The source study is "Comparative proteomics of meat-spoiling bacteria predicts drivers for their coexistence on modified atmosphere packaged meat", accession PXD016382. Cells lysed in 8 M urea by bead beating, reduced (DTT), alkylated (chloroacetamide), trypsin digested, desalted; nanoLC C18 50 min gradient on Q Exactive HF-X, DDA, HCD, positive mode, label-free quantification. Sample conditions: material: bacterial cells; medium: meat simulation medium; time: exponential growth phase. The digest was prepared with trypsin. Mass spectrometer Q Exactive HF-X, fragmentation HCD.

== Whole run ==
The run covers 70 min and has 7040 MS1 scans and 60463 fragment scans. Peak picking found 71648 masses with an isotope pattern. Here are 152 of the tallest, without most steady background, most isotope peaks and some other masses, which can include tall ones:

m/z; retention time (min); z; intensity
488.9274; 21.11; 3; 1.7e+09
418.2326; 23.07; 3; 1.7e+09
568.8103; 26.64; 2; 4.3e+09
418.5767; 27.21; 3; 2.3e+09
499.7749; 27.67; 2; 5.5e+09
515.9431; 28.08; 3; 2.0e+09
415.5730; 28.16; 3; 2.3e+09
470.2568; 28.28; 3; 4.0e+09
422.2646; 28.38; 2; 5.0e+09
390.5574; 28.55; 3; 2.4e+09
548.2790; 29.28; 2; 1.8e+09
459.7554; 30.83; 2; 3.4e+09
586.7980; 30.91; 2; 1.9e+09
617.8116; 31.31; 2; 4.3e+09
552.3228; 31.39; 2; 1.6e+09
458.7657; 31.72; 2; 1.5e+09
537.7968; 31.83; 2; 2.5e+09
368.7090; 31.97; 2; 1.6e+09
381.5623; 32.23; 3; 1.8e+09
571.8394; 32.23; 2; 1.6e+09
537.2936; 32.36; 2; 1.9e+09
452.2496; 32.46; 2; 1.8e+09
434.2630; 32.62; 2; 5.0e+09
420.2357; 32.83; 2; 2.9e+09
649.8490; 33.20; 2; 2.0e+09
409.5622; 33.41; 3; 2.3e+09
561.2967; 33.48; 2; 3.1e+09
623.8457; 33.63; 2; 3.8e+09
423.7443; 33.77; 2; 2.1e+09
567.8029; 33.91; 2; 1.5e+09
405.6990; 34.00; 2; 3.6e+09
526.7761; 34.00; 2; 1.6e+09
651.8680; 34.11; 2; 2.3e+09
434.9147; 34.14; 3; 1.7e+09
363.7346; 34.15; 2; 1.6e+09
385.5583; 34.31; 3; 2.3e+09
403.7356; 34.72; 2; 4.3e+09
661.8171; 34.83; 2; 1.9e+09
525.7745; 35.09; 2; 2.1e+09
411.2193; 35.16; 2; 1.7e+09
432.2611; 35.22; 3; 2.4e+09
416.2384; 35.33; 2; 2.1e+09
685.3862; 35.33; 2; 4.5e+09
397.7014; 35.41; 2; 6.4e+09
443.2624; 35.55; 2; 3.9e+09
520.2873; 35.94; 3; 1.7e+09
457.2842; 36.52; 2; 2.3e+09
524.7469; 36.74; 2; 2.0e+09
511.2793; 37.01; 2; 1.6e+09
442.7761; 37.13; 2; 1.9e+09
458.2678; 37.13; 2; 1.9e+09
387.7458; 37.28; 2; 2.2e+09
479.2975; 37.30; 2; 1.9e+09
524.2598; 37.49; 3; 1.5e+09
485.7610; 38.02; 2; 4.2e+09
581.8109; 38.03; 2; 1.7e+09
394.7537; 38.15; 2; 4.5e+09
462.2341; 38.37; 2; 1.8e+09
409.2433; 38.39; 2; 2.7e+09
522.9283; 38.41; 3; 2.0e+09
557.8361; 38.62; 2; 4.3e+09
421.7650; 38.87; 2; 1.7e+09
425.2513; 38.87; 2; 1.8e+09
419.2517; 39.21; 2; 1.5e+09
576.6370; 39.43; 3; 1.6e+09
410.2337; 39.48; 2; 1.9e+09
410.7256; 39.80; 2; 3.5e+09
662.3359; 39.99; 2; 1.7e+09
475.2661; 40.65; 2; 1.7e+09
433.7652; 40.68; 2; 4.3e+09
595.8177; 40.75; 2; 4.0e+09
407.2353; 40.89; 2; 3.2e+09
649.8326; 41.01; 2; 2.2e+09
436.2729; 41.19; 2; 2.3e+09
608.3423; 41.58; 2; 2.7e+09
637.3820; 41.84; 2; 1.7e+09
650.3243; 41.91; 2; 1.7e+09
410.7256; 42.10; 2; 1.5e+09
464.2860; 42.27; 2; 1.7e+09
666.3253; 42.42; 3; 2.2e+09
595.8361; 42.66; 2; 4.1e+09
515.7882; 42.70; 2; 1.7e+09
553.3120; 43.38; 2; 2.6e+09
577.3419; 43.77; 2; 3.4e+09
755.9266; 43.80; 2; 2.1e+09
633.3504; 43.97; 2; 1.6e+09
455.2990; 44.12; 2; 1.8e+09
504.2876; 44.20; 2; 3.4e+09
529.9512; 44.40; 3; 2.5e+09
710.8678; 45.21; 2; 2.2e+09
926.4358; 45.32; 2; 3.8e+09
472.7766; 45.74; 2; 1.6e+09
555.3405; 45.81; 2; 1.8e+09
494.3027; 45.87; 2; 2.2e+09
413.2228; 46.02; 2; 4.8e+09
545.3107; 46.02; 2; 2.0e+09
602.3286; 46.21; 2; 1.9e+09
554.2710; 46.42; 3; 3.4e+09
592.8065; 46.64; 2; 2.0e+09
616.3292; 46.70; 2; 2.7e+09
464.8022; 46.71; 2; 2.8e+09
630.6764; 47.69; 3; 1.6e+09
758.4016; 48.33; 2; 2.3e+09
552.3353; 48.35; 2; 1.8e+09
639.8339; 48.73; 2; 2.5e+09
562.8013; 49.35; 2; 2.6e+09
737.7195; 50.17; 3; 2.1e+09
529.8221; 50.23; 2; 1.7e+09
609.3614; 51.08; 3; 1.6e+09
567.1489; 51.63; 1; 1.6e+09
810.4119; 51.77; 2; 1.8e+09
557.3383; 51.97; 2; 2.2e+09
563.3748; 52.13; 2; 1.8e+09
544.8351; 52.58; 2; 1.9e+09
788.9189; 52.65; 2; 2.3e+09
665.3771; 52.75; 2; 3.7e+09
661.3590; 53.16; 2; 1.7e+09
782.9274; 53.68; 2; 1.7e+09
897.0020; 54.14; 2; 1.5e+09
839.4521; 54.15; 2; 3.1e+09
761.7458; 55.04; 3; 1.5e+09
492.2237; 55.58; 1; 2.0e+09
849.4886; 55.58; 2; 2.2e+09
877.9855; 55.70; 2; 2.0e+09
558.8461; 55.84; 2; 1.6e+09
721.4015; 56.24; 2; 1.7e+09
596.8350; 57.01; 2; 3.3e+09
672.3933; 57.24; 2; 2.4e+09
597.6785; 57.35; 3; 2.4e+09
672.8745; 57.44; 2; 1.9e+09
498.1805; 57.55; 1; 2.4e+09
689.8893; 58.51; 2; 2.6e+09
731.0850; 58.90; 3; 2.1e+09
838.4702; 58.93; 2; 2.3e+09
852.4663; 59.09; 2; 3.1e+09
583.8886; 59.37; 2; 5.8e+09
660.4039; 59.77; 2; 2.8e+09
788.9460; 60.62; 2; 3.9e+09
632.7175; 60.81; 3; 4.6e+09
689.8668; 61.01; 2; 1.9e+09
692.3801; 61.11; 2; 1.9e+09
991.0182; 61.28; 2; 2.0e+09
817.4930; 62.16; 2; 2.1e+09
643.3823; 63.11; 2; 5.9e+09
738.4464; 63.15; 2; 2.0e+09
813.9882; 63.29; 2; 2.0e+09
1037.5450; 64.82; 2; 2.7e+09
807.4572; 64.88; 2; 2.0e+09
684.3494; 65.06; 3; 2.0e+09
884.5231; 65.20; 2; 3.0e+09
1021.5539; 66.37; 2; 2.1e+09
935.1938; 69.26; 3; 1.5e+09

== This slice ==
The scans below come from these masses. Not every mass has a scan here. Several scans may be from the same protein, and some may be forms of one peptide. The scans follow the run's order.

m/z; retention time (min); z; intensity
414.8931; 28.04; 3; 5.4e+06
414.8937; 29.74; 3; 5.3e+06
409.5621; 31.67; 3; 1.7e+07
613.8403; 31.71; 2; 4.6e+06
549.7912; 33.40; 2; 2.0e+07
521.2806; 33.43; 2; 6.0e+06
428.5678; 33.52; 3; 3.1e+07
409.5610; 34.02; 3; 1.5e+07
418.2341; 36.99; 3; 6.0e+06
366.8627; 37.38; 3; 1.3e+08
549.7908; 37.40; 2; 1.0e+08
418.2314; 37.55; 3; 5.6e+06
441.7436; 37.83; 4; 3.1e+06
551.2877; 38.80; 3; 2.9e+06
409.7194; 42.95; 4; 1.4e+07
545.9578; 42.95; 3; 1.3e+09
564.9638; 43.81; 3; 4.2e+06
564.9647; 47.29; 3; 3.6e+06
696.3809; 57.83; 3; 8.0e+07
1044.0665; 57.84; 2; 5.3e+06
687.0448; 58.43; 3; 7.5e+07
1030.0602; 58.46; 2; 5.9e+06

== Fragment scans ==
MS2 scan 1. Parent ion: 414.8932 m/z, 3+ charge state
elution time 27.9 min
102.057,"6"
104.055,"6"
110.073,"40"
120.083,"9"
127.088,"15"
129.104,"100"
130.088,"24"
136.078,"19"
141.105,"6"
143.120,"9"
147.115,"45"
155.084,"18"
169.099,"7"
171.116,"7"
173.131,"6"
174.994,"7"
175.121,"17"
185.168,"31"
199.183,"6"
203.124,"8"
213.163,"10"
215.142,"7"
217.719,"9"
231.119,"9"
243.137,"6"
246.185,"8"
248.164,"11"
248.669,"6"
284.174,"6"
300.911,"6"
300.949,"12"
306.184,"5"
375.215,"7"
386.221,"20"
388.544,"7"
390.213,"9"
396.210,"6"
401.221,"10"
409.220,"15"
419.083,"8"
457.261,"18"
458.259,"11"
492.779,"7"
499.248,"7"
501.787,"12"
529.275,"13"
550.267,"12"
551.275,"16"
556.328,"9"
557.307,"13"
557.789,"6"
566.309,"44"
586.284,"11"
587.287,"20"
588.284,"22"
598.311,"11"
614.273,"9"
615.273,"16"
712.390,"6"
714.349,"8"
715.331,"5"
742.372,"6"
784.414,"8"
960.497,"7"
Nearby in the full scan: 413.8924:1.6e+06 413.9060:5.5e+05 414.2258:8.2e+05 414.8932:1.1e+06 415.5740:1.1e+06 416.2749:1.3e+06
Candidates: no peptide assigned

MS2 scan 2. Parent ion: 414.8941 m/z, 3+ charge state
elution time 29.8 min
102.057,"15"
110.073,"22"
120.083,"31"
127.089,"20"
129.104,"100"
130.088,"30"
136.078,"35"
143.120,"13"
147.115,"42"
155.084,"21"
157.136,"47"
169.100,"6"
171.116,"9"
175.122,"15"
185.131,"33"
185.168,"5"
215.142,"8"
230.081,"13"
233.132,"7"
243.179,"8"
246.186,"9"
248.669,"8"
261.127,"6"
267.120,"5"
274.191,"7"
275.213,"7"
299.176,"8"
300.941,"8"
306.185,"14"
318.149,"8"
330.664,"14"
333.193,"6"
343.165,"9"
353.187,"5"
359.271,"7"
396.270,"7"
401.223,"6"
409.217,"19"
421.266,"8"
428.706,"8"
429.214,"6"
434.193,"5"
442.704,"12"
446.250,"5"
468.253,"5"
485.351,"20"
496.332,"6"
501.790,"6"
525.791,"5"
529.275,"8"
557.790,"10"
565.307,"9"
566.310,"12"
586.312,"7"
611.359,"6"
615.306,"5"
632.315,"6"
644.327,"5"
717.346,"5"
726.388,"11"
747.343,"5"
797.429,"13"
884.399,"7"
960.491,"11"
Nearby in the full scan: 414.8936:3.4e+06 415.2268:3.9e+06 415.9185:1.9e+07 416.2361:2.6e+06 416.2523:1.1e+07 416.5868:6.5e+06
Candidates:
* KGP[+15.9949]FADDHLVK (favoured, 75%)
Protein: Small ribosomal subunit protein uS19 (rpsS, A0A1D2LH67), if the peptide is right
Peak identities: y1-18 129.10; y1 147.12; Imm-F 120.08; y1-17 130.09; Imm-H 110.07; parent-17^3 409.22; y5^2 306.19; y7 797.43; b8^2 442.70; y6 726.39; y10^2 557.79; y2 246.19; b3 299.18; y4^2 248.67; y9^2 529.28; internal GP[+15.9949]F 318.15; b8 884.40; y3 359.27; y4 496.33; b6 632.32; b2-17 169.10; b4-17 429.21; y5 611.36; b7 747.34; y9^3 353.19; b8-17^2 434.19; b4 446.25

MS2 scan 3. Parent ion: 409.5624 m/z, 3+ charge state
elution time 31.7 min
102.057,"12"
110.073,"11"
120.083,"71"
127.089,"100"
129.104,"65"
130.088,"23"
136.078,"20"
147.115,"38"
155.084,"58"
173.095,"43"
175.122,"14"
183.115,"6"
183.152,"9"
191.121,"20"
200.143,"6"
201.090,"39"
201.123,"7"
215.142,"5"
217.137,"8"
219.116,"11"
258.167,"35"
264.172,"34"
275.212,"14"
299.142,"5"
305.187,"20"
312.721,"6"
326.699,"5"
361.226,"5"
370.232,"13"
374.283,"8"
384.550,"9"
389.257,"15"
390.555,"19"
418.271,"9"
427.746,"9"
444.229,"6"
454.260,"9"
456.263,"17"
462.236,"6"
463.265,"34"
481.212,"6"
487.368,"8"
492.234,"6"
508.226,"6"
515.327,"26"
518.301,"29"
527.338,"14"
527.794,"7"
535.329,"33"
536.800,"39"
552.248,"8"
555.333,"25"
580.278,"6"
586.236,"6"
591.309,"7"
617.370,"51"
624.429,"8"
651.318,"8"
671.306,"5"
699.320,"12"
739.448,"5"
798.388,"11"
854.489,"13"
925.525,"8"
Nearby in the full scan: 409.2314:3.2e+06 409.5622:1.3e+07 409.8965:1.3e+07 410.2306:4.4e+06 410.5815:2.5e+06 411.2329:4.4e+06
Candidates:
* GPFADDHLVKK (secure, 99%)
Protein: Small ribosomal subunit protein uS19 (rpsS, A0A1D2LH67)
Peak identities: a2 127.09; Imm-F 120.08; y1-18 129.10; b2 155.08; y9^2 536.80; y1 147.12; y8^2 463.27; y1-17 130.09; internal FA-28 191.12; y10^3 390.56; y2 275.21; y7 854.49; y6^2 370.23; internal FA 219.12; Imm-H 110.07; y7^2 427.75; y8-18^2 454.26; y4 487.37; y3 374.28; y5 624.43; y8 925.53; y9-18^2 527.79; internal DDHL 481.21; y5^2 312.72; y6-18^2 361.23

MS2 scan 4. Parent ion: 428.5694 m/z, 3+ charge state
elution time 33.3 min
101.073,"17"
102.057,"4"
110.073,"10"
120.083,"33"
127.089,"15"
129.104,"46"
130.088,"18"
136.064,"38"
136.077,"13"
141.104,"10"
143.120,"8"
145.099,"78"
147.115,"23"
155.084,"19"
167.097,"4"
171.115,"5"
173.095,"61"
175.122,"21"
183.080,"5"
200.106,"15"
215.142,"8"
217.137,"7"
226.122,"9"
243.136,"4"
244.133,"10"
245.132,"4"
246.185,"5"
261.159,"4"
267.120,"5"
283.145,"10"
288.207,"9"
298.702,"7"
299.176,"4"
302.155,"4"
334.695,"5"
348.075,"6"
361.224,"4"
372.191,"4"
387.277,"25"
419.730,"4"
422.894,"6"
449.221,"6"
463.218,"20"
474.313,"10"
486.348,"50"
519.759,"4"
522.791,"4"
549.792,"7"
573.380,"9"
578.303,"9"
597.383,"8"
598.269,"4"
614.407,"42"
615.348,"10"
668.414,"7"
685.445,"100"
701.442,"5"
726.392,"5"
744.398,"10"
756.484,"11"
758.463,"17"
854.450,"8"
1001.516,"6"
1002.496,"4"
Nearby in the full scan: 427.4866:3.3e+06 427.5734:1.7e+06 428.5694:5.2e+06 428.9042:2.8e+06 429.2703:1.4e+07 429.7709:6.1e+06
Candidates:
* KGPFADDH[+57.0215]LVK (favoured, 65%)
* KGPFADD[+57.0215]HLVK (outside chance, 5%)
Protein: Small ribosomal subunit protein uS19 (rpsS, A0A1D2LH67), if the peptide is right
Peak identities, assuming the first: y1-18 129.10; Imm-F 120.08; y1 147.12; b8^2 463.22; y1-17 130.09; Imm-H 110.07; y10^2 578.30; y7 854.45; y9^2 549.79; y8 1001.52; parent-17^3 422.89; y5^2 334.70; y2 246.19; b9^2 519.76

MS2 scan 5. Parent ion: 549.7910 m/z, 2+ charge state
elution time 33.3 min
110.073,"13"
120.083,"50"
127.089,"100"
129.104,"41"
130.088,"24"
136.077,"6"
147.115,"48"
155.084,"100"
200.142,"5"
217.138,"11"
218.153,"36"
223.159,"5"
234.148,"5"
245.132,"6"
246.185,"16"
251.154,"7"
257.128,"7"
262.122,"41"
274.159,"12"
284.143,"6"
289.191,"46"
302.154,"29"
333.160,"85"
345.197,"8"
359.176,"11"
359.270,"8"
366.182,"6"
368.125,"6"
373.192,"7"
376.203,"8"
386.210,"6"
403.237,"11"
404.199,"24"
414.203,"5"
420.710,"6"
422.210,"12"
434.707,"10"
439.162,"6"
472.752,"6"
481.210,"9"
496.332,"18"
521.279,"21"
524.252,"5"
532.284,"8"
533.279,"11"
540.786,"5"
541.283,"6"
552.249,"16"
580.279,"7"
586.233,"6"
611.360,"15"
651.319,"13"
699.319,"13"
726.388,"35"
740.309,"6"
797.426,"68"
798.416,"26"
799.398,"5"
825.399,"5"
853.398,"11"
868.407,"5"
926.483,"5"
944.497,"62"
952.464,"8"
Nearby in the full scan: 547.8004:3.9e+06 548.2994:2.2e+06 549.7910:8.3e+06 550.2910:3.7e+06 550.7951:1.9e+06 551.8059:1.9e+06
Against scan 3, the neutral mass is about 128.10 Da lighter. The peaks in common include that scan's b2 and y1. Moved by the same mass: scan 3's y3 to 246.19 (y2 here), y4 to 359.27 (y3 here), y5 to 496.33 (y4 here), y7 to 726.39 (y6 here), y8 to 797.43 (y7 here).
Candidates:
* GPFADDHLVK (secure, 99%)
Protein: Small ribosomal subunit protein uS19 (rpsS, A0A1D2LH67)
Peak identities: a2 127.09; b2 155.08; y7 797.43; y8 944.50; Imm-F 120.08; y1 147.12; y1-18 129.10; y6 726.39; b3 302.15; y1-17 130.09; y9^2 521.28; y4 496.33; y2 246.19; y5 611.36; Imm-H 110.07; a3 274.16; internal PF-28 217.14; b8 853.40; internal DDHL 481.21; b9 952.46; a4 345.20; y3 359.27; b4 373.19; internal HL 251.15; y8^2 472.75; internal PF 245.13; internal ADDH 439.16; b7 740.31; b3-18 284.14; parent-17^2 541.28; internal DDH 368.13; internal DHL 366.18; parent-18^2 540.79; internal HL-28 223.16; y8-18 926.48; a8 825.40

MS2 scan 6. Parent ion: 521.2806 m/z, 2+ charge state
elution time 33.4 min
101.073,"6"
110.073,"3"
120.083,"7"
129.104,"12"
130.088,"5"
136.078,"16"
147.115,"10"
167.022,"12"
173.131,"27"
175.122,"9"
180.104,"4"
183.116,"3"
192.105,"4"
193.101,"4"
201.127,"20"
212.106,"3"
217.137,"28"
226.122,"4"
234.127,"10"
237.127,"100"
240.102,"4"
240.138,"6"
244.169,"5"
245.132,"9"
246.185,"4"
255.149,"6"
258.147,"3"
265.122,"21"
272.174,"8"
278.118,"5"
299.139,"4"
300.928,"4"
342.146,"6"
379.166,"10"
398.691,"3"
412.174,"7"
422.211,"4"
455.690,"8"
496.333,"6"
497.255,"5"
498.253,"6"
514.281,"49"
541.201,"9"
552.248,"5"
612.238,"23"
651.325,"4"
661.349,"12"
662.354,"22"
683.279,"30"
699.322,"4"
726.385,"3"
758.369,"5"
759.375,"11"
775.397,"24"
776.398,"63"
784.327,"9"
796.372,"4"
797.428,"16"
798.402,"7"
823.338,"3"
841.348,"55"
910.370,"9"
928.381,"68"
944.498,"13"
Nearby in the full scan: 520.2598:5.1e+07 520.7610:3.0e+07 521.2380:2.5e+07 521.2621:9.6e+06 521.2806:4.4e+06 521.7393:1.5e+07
Compared with scan 5, this peptide measures about 57.02 Da lighter. The two peak together, so the shorter may have broken off the longer in the ion source. Recurring here: scan 5's y1, y2, y4, y6, y7 and y8. Moved by the same mass: that scan's b3 to 245.13 (b2 here), b8 to 796.37 (b7 here).
Candidates:
* PFADDHLVK (probable, 90%)
Protein: Small ribosomal subunit protein uS19 (rpsS, A0A1D2LH67)
Peak identities: a2 217.14; y7 797.43; y8 944.50; y1-18 129.10; y1 147.12; b2 245.13; Imm-F 120.08; b6^2 342.15; y4 496.33; y1-17 130.09; y2 246.19; b7 796.37; Imm-H 110.07; b7^2 398.69; y6 726.39

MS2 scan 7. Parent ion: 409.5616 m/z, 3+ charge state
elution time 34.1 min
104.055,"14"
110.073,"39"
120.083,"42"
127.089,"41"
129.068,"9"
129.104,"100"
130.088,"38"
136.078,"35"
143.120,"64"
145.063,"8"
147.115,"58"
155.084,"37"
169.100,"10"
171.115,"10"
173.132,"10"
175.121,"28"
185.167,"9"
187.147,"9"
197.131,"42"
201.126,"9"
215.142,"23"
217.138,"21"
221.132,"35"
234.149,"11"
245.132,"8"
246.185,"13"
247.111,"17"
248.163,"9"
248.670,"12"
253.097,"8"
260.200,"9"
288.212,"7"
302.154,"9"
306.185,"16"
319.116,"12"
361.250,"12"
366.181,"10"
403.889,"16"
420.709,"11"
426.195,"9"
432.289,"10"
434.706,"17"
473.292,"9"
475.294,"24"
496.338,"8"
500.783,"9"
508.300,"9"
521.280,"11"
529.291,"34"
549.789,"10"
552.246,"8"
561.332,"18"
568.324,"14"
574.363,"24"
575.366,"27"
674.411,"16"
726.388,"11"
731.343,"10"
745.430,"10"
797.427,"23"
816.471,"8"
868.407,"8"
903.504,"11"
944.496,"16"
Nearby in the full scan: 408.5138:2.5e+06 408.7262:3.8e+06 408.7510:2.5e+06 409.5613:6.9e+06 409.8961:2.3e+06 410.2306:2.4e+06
Relative to scan 5, this peptide measures about 128.10 Da heavier. Shared peaks include that scan's y1, y2, y6, y7, y8 and y9^2. Shifted by that mass: that scan's b7 to 868.41 (b8 here).
Candidates:
* KGPFADDHLVK (secure, 99%)
Protein: Small ribosomal subunit protein uS19 (rpsS, A0A1D2LH67)
Peak identities: y1-18 129.10; y1 147.12; Imm-F 120.08; Imm-H 110.07; y1-17 130.09; y7 797.43; b8^2 434.71; parent-17^3 403.89; y8 944.50; y5^2 306.19; y2 246.19; y4^2 248.67; y6 726.39; y9^2 521.28; y10^2 549.79; b2-17 169.10; b7^2 366.18; b7 731.34; internal GPF 302.15; b8-17^2 426.20; b8 868.41

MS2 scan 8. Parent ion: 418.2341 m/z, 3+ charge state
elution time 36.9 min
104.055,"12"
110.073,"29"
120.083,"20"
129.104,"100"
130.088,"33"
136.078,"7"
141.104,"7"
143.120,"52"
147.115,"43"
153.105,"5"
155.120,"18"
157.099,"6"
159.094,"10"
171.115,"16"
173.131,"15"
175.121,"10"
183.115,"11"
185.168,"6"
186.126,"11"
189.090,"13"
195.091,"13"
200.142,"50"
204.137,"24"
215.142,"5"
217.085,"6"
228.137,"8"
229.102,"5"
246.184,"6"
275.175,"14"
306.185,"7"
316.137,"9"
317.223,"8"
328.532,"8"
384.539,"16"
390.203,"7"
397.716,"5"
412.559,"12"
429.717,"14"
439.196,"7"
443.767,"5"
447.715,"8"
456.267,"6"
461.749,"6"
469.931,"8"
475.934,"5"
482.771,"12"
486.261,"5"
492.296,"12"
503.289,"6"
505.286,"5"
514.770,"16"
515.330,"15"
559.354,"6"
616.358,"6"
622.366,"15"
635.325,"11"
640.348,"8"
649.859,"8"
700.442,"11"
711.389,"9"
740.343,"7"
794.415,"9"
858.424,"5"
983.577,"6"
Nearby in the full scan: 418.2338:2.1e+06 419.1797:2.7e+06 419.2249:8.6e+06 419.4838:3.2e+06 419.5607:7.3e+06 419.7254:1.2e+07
Compared with scan 7, this peptide measures about 26.02 Da heavier. Recurring here: that scan's y1, y2 and y5^2. Moved by the same mass, divided by the ion's charge: that scan's b8^2 to 447.72.
Candidates:
* [+26.0157]-KGPFADDHLVK (favoured, 65%)
Protein: Small ribosomal subunit protein uS19 (rpsS, A0A1D2LH67), if the peptide is right
Peak identities: y1-18 129.10; y1 147.12; y1-17 130.09; Imm-H 110.07; Imm-F 120.08; b1 155.12; parent-17^3 412.56; b8^2 447.72; y5^2 306.19; b4 456.27; y2 246.18

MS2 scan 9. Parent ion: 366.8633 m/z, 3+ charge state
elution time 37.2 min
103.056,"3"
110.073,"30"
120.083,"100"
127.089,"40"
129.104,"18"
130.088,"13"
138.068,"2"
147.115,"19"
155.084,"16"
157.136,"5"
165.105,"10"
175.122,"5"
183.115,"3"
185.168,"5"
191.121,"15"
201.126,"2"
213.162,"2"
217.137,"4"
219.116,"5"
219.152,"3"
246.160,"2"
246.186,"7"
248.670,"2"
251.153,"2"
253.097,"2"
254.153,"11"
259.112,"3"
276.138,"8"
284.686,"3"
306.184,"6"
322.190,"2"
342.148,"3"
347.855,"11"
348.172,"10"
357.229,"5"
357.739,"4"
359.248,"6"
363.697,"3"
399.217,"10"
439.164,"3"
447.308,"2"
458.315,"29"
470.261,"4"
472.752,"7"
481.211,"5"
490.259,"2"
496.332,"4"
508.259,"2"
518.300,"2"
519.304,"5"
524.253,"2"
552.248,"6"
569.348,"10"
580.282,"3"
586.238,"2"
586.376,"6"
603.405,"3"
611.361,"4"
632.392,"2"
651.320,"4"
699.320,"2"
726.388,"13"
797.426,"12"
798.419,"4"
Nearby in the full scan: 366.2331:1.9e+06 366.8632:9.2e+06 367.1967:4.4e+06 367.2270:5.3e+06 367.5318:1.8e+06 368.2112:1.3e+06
Same neutral mass as scan 5, at another charge, but 4 min later. Shared peaks include scan 5's b2, y1, y2, y4, y5, y6, y7 and y8^2.
Candidates:
* GPFADDHLVK (secure, 99%)
Protein: Small ribosomal subunit protein uS19 (rpsS, A0A1D2LH67)
Peak identities: Imm-F 120.08; a2 127.09; Imm-H 110.07; y1 147.12; y1-18 129.10; b2 155.08; internal FA-28 191.12; y6 726.39; y1-17 130.09; y7 797.43; y9^3 347.86; y7^2 399.22; y8^2 472.75; y2 246.19; y5^2 306.18; internal DDHL 481.21; internal FA 219.12; internal LV-28 185.17; y4 496.33; y5 611.36; y6^2 363.70; internal ADDH 439.16; internal HL 251.15; internal DH 253.10; internal LV 213.16; y4^2 248.67

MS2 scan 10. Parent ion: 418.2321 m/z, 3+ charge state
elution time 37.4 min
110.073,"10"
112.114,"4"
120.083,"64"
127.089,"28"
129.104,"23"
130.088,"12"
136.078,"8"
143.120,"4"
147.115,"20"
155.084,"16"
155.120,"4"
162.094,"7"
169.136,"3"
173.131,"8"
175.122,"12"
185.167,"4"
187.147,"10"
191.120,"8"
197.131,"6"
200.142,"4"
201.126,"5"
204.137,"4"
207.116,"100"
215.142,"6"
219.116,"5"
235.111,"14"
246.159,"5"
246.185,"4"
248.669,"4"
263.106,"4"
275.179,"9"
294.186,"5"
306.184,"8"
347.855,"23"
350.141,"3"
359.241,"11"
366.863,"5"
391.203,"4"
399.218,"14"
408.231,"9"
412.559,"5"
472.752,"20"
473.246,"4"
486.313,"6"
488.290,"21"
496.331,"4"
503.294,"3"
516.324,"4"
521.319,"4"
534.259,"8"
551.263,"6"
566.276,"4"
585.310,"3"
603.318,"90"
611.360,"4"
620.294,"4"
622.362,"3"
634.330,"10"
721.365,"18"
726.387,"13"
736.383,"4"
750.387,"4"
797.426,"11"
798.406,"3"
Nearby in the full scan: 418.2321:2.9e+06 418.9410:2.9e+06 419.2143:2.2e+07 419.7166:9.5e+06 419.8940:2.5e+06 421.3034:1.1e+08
Candidates:
* [+26.0157]-KGPFADDHLVK (outside chance, 25%)
Protein: Small ribosomal subunit protein uS19 (rpsS, A0A1D2LH67), if the peptide is right
Peak identities: Imm-F 120.08; y1-18 129.10; y9^3 347.86; y8^2 472.75; y1 147.12; y7^2 399.22; y6 726.39; y1-17 130.09; y7 797.43; Imm-H 110.07; y5^2 306.18; parent-17^3 412.56; y10^3 366.86; b1 155.12; y2 246.19; y4^2 248.67; y4 496.33; y5 611.36

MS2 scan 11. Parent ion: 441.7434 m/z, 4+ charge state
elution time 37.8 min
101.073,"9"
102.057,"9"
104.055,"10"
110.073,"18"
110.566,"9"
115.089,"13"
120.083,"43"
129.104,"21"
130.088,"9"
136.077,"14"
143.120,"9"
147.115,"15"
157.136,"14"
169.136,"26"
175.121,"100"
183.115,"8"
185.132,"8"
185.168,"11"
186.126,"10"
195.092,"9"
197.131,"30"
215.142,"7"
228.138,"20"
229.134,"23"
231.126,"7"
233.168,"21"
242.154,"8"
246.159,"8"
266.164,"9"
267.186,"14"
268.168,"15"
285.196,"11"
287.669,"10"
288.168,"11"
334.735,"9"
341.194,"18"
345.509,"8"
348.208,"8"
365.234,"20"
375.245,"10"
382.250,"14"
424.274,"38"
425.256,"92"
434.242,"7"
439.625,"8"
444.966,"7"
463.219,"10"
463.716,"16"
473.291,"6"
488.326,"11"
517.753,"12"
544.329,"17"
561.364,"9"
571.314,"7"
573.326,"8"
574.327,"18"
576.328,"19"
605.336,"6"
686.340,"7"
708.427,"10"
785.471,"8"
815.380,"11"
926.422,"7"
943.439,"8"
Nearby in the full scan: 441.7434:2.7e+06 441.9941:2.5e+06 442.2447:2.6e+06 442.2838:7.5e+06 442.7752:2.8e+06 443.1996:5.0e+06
Candidates:
* KHVPVFIQEDMVGHK (secure, 99%)
Protein: Small ribosomal subunit protein uS19 (rpsS, A0A1D2LH67)
Peak identities: Imm-F 120.08; y1-18 129.10; b3 365.23; Imm-H 110.07; y3 341.19; b5-17 544.33; y8-17^2 463.72; y1 147.12; y7 815.38; b6 708.43; Imm-M 104.06; y8-18^2 463.22; y1-17 130.09; Imm-Q 101.07; b2 266.16; Imm-E 102.06; b3-17 348.21; y8 943.44; y8-17 926.42; y5 571.31; y6 686.34

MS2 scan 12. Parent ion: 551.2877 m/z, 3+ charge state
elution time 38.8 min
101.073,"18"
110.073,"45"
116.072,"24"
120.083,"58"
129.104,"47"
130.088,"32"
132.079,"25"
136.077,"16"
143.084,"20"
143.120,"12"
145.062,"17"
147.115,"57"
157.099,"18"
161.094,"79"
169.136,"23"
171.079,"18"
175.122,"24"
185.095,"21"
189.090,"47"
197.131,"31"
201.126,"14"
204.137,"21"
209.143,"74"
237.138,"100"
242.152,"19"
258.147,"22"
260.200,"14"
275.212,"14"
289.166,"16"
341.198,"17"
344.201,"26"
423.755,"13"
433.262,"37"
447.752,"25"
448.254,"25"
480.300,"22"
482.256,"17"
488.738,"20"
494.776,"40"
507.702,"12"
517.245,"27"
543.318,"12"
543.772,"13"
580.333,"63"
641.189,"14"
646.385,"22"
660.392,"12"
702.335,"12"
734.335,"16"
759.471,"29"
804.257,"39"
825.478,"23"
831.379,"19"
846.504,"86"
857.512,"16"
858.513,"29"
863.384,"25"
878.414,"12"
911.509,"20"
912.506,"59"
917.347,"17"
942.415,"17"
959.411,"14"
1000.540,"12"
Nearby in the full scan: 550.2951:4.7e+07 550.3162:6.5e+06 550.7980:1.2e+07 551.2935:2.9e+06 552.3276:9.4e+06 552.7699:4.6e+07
Candidates:
* HVPVFIQEDM[+15.9949]VGHK (secure, 99%)
Protein: Small ribosomal subunit protein uS19 (rpsS, A0A1D2LH67)
Peak identities: b2 237.14; a2 209.14; b5 580.33; Imm-F 120.08; y1 147.12; y1-18 129.10; Imm-H 110.07; b4 433.26; y1-17 130.09; internal PVF 344.20; y7 831.38; Imm-Q 101.07; y3 341.20; y8-17 942.42; y6 702.34

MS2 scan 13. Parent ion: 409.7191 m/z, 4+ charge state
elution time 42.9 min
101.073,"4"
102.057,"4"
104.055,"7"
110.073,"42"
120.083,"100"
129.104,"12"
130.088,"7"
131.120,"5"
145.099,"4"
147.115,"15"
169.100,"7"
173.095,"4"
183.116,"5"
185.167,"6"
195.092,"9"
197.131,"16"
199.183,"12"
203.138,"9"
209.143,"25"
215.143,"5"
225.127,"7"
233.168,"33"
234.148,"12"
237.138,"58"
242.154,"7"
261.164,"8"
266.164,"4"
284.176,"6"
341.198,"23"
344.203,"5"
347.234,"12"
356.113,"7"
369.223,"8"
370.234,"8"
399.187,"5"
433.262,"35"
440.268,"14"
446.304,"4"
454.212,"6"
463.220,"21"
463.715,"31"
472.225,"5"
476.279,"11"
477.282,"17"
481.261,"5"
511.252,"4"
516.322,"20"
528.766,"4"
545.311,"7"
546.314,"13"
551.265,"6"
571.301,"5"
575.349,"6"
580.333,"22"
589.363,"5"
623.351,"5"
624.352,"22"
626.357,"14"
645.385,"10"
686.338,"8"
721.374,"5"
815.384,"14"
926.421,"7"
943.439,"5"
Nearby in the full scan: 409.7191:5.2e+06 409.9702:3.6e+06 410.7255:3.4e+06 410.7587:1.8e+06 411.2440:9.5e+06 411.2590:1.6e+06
Against scan 12, the neutral mass is about 15.99 Da lighter. The peaks in common include scan 12's b2, b4, b5, y1 and y3. Moved by the same mass: that scan's y6 to 686.34, y7 to 815.38.
Candidates:
* HVPVFIQEDMVGHK (secure, 99%)
Protein: Small ribosomal subunit protein uS19 (rpsS, A0A1D2LH67)
Peak identities: Imm-F 120.08; b2 237.14; Imm-H 110.07; b4 433.26; internal FI-28 233.17; y8-17^2 463.72; a2 209.14; y3 341.20; b5 580.33; y8-18^2 463.22; internal VP 197.13; y1 147.12; y4 440.27; y7 815.38; y1-18 129.10; internal GH 195.09; internal FI 261.16; y6 686.34; y1-17 130.09; internal IQ 242.15; Imm-M 104.06; y8-17 926.42; y2 284.18; internal PVF 344.20; y8 943.44; y8^2 472.23; y7-18^2 399.19; y9^2 528.77; Imm-E 102.06; y2-18 266.16; Imm-Q 101.07

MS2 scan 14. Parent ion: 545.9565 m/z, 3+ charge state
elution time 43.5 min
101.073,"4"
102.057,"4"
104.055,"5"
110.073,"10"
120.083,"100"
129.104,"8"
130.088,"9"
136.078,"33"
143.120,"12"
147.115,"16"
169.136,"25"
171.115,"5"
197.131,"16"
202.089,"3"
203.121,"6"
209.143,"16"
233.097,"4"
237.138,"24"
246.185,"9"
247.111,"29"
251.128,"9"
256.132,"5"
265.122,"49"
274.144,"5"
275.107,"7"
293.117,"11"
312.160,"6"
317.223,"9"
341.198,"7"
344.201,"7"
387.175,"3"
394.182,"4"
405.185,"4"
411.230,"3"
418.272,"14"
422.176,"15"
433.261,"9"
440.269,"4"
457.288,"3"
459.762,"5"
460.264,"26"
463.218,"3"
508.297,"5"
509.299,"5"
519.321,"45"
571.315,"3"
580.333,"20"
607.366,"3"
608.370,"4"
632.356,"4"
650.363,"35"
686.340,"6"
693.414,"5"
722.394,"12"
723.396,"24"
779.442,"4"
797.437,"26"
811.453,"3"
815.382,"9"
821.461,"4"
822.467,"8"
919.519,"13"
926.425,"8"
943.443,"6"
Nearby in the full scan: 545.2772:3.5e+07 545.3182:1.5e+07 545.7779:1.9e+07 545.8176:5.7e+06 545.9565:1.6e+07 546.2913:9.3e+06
Same neutral mass as scan 13, at another charge. Recurring here: that scan's b4, b5, y1, y3, y4, y6, y7 and y8.
Candidates:
* HVPVFIQEDMVGHK (secure, 99%)
Protein: Small ribosomal subunit protein uS19 (rpsS, A0A1D2LH67)
Peak identities: Imm-F 120.08; b2 237.14; b5 580.33; y1 147.12; a2 209.14; Imm-H 110.07; y7 815.38; b4 433.26; y1-17 130.09; y8-17 926.43; y1-18 129.10; internal PVF 344.20; y3 341.20; y8 943.44; y6 686.34; Imm-M 104.06; b6 693.41; y4 440.27; Imm-E 102.06; Imm-Q 101.07; internal PVFI 457.29; y5 571.32; y8-18^2 463.22
Another precursor seems to contribute: AVPVDVVYAR (2+, m/z 544.82): b2 171.12; y4 508.30; y5 607.37; y6 722.39; y7 821.46

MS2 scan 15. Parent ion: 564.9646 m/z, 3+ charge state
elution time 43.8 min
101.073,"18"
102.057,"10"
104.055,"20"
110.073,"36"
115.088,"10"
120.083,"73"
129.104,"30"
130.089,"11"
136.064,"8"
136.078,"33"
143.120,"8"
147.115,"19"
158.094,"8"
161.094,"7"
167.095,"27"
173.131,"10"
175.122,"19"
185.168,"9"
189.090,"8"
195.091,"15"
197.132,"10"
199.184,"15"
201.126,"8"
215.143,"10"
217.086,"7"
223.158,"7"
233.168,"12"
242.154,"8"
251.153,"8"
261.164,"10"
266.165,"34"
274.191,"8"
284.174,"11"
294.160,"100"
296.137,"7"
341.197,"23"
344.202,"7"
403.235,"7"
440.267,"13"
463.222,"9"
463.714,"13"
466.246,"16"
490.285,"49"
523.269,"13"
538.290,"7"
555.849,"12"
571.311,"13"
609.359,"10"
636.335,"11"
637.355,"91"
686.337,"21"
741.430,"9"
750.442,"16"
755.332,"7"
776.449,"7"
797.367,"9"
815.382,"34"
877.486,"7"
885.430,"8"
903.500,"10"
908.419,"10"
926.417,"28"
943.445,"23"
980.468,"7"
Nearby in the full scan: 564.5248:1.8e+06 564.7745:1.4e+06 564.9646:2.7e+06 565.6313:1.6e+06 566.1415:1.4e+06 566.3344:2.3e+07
Against scan 14, this peptide measures about 57.02 Da heavier. Shared peaks include scan 14's y1, y3, y4, y5, y6, y7 and y8. Moved by the same mass: scan 14's b2 to 294.16, b4 to 490.29, b5 to 637.36, b6 to 750.44.
Candidates:
* [+57.0215]-HVPVFIQEDMVGHK (favoured, 65%)
* H[+57.0215]VPVFIQEDMVGHK (outside chance, 20%)
Protein: Small ribosomal subunit protein uS19 (rpsS, A0A1D2LH67)
Peak identities, assuming the first: b2 294.16; b5 637.36; Imm-F 120.08; b4 490.29; Imm-H 110.07; a2 266.17; y7 815.38; y1-18 129.10; y8-17 926.42; a1 167.10; y3 341.20; y8 943.45; y6 686.34; Imm-M 104.06; y1 147.12; Imm-Q 101.07; b6 750.44; b1 195.09; y8-17^2 463.71; y4 440.27; y5 571.31; internal FI-28 233.17; y1-17 130.09; y2 284.17; a5 609.36; internal VP 197.13; Imm-E 102.06; internal FI 261.16; y8-18^2 463.22; y7-18 797.37; internal IQ 242.15; internal PVF 344.20

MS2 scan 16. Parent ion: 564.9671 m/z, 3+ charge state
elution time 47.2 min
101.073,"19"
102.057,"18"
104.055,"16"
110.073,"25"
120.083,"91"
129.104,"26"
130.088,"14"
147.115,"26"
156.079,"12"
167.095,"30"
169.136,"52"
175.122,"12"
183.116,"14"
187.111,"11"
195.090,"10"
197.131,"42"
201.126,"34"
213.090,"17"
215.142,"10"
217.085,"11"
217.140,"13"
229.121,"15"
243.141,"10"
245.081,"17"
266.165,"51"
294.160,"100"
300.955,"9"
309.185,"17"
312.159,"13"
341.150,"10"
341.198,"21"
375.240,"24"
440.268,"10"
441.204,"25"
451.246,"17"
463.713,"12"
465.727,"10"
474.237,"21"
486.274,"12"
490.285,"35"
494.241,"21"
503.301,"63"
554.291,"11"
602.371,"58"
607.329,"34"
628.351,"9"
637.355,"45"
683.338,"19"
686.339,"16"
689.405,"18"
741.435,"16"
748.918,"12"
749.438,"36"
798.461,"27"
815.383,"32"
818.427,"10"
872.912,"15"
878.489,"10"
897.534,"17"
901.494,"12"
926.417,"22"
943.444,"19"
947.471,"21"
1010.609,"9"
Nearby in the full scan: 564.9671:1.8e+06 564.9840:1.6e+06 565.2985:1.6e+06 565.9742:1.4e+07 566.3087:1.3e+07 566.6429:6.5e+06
Compared with scan 14, the neutral mass is about 57.03 Da heavier. Recurring here: that scan's y1, y3, y4, y6, y7 and y8. Moved by the same mass: scan 14's b4 to 490.29, b5 to 637.36.
Candidates:
* H[+57.0215]VPVFIQEDMVGHK (uncertain, 55%)
* [+57.0215]-HVPVFIQEDMVGHK (outside chance, 35%)
Protein: Small ribosomal subunit protein uS19 (rpsS, A0A1D2LH67)
Peak identities, assuming the first: b2 294.16; Imm-F 120.08; a2 266.17; b5 637.36; b4 490.29; y7 815.38; a1 167.10; y1 147.12; y1-18 129.10; Imm-H 110.07; y8-17 926.42; y3 341.20; y8 943.44; Imm-Q 101.07; Imm-E 102.06; y6 686.34; Imm-M 104.06; y1-17 130.09; y8-17^2 463.71; y4 440.27

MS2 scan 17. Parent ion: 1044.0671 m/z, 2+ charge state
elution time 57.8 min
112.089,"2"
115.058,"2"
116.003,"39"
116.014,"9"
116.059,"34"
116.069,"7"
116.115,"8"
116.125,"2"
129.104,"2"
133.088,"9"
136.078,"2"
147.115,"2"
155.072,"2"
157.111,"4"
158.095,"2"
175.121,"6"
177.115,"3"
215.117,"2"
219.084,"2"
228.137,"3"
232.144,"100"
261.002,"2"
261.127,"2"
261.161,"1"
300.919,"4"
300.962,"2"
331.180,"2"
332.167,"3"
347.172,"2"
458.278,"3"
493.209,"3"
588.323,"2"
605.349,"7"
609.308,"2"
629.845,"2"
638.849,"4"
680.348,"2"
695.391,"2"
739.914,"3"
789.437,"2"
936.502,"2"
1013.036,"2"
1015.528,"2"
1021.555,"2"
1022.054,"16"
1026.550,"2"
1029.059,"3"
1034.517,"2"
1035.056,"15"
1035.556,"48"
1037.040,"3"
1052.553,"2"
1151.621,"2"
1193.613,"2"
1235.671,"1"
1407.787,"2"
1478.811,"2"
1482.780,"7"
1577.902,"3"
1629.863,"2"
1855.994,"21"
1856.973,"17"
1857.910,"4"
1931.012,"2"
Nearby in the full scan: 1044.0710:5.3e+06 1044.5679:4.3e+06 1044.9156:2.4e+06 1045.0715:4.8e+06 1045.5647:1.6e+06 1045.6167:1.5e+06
Candidates:
* RSTIFPSFVGTTIAVYDGR (secure, 99%)
Protein: Small ribosomal subunit protein uS19 (rpsS, A0A1D2LH67)
Peak identities: y2 232.14; parent-17^2 1035.56; b17 1855.99; parent-18^2 1035.06; b5 605.35; y14 1482.78; y1 175.12; y1-18 157.11; b12-18^2 638.85; y4-17 493.21; internal FPS 332.17; b15 1577.90; b4 458.28; b14^2 739.91; y1-17 158.10; b5-17 588.32; y6 680.35; y11 1151.62; y3 347.17; Imm-R-17 112.09; y15 1629.86; b8 936.50; y2-17 215.12; Imm-Y 136.08; b14 1478.81; b7 789.44; y10 1052.55; b13 1407.79; b13-18^2 695.39; y18 1931.01; y5 609.31; internal IF 261.16

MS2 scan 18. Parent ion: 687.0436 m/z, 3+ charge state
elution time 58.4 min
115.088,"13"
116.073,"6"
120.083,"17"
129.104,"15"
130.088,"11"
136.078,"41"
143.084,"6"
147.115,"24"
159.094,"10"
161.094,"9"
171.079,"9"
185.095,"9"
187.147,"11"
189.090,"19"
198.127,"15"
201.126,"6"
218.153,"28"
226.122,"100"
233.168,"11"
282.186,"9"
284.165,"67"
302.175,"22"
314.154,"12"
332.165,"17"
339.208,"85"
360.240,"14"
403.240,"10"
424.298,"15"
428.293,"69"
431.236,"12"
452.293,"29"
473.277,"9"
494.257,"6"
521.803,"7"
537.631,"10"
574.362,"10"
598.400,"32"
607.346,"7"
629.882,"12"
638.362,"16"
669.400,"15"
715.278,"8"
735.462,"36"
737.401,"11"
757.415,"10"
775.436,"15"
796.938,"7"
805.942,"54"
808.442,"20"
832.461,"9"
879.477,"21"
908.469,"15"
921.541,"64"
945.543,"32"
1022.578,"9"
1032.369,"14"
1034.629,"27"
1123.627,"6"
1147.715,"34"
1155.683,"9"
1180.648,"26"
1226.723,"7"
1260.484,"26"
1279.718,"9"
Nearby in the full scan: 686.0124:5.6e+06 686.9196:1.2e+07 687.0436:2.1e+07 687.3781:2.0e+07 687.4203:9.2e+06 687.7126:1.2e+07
Candidates:
* STIFPSFVGTTIAVYDGRK (secure, 99%)
Protein: Small ribosomal subunit protein uS19 (rpsS, A0A1D2LH67)
Peak identities: b3-18 284.17; y15^2 805.94; Imm-Y 136.08; y11 1180.65; y1 147.12; b3 302.18; b8 879.48; y7 808.44; b2 189.09; internal FPS 332.17; Imm-F 120.08; y1-18 129.10; y3 360.24; internal FPS-18 314.15; b4-18 431.24; y1-17 130.09; y6 737.40; y14^2 757.42; b2-18 171.08; a2 161.09; y9 1022.58; y12 1279.72; y15-18^2 796.94; y10 1123.63

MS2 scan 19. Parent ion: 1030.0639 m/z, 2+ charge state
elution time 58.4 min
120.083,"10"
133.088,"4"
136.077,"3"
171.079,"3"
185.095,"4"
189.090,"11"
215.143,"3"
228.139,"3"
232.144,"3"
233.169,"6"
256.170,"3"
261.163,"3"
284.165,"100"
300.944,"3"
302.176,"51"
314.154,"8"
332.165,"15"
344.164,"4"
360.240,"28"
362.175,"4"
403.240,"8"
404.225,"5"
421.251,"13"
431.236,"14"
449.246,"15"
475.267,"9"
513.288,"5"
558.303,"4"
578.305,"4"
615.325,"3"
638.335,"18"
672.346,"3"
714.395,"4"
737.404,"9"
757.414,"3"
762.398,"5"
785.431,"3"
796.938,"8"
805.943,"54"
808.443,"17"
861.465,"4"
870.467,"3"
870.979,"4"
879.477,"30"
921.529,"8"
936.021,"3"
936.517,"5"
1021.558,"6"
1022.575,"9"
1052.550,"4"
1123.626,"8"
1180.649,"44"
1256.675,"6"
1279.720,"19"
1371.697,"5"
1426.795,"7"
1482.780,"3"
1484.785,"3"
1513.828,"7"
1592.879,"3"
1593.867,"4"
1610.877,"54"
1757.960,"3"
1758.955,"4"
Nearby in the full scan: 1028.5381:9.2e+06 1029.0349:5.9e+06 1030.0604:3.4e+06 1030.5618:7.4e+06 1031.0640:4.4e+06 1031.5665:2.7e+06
The same neutral mass as scan 18, in a different charge state and at about the same time. Shared peaks include scan 18's y6, y7, y9, y10, y11, y12, y14^2 and y15^2.
Candidates:
* STIFPSFVGTTIAVYDGRK (secure, 99%)
Protein: Small ribosomal subunit protein uS19 (rpsS, A0A1D2LH67)
Peak identities: b3-18 284.17; y15^2 805.94; y15 1610.88; b3 302.18; y11 1180.65; b8 879.48; y3 360.24; y12 1279.72; y5 638.34; y7 808.44; internal FPS 332.17; b4 449.25; b4-18 431.24; a4 421.25; b2 189.09; Imm-F 120.08; y6 737.40; y9 1022.58; y4 475.27; internal FPS-18 314.15; y10 1123.63; y8 921.53; y15-18^2 796.94; y13 1426.80; y14 1513.83; internal IF-28 233.17; b7-18 762.40; y17^2+i 936.52; b8-18 861.47; y16+i 1758.96; internal PS 185.10; b2-18 171.08; y16 1757.96; y15-18 1592.88; y16-18^2 870.47; internal TI 215.14; y14^2 757.41; internal IF 261.16; y17^2 936.02; b6-18 615.33; Imm-Y 136.08

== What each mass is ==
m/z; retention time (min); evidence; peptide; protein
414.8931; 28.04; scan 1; not assigned; -
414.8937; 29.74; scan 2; KGP[+15.9949]FADDHLVK (uncertain); rpsS, if the peptide is right
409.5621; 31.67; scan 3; GPFADDHLVKK; rpsS
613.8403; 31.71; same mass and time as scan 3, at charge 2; GPFADDHLVKK; rpsS
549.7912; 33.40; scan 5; GPFADDHLVK; rpsS
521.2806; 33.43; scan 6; PFADDHLVK; rpsS
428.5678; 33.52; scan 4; KGPFADDH[+57.0215]LVK (uncertain); rpsS, if the peptide is right
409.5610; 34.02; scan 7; KGPFADDHLVK; rpsS
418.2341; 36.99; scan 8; [+26.0157]-KGPFADDHLVK (uncertain); rpsS, if the peptide is right
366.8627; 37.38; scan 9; GPFADDHLVK; rpsS
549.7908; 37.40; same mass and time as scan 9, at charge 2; GPFADDHLVK; rpsS
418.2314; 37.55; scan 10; [+26.0157]-KGPFADDHLVK (only a guess); rpsS, if the peptide is right
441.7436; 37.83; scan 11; KHVPVFIQEDMVGHK; rpsS
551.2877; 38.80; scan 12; HVPVFIQEDM[+15.9949]VGHK; rpsS
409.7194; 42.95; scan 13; HVPVFIQEDMVGHK; rpsS
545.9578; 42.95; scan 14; HVPVFIQEDMVGHK; rpsS
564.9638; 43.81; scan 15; [+57.0215]-HVPVFIQEDMVGHK (site uncertain); rpsS
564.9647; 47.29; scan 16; H[+57.0215]VPVFIQEDMVGHK (site uncertain); rpsS
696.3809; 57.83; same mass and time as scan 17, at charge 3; RSTIFPSFVGTTIAVYDGR; rpsS
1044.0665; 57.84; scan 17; RSTIFPSFVGTTIAVYDGR; rpsS
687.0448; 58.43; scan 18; STIFPSFVGTTIAVYDGRK; rpsS
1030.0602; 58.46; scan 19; STIFPSFVGTTIAVYDGRK; rpsS

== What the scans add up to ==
- Scans 3, 5, 6, 7, 9, 11, 12, 13, 14, 15, 16, 17, 18 and 19: 8 peptides of Small ribosomal subunit protein uS19 (rpsS, A0A1D2LH67). These scans cover residues 7-18 and 37-70 of its 91 residues. Scans 2, 4, 8 and 10 may belong here too.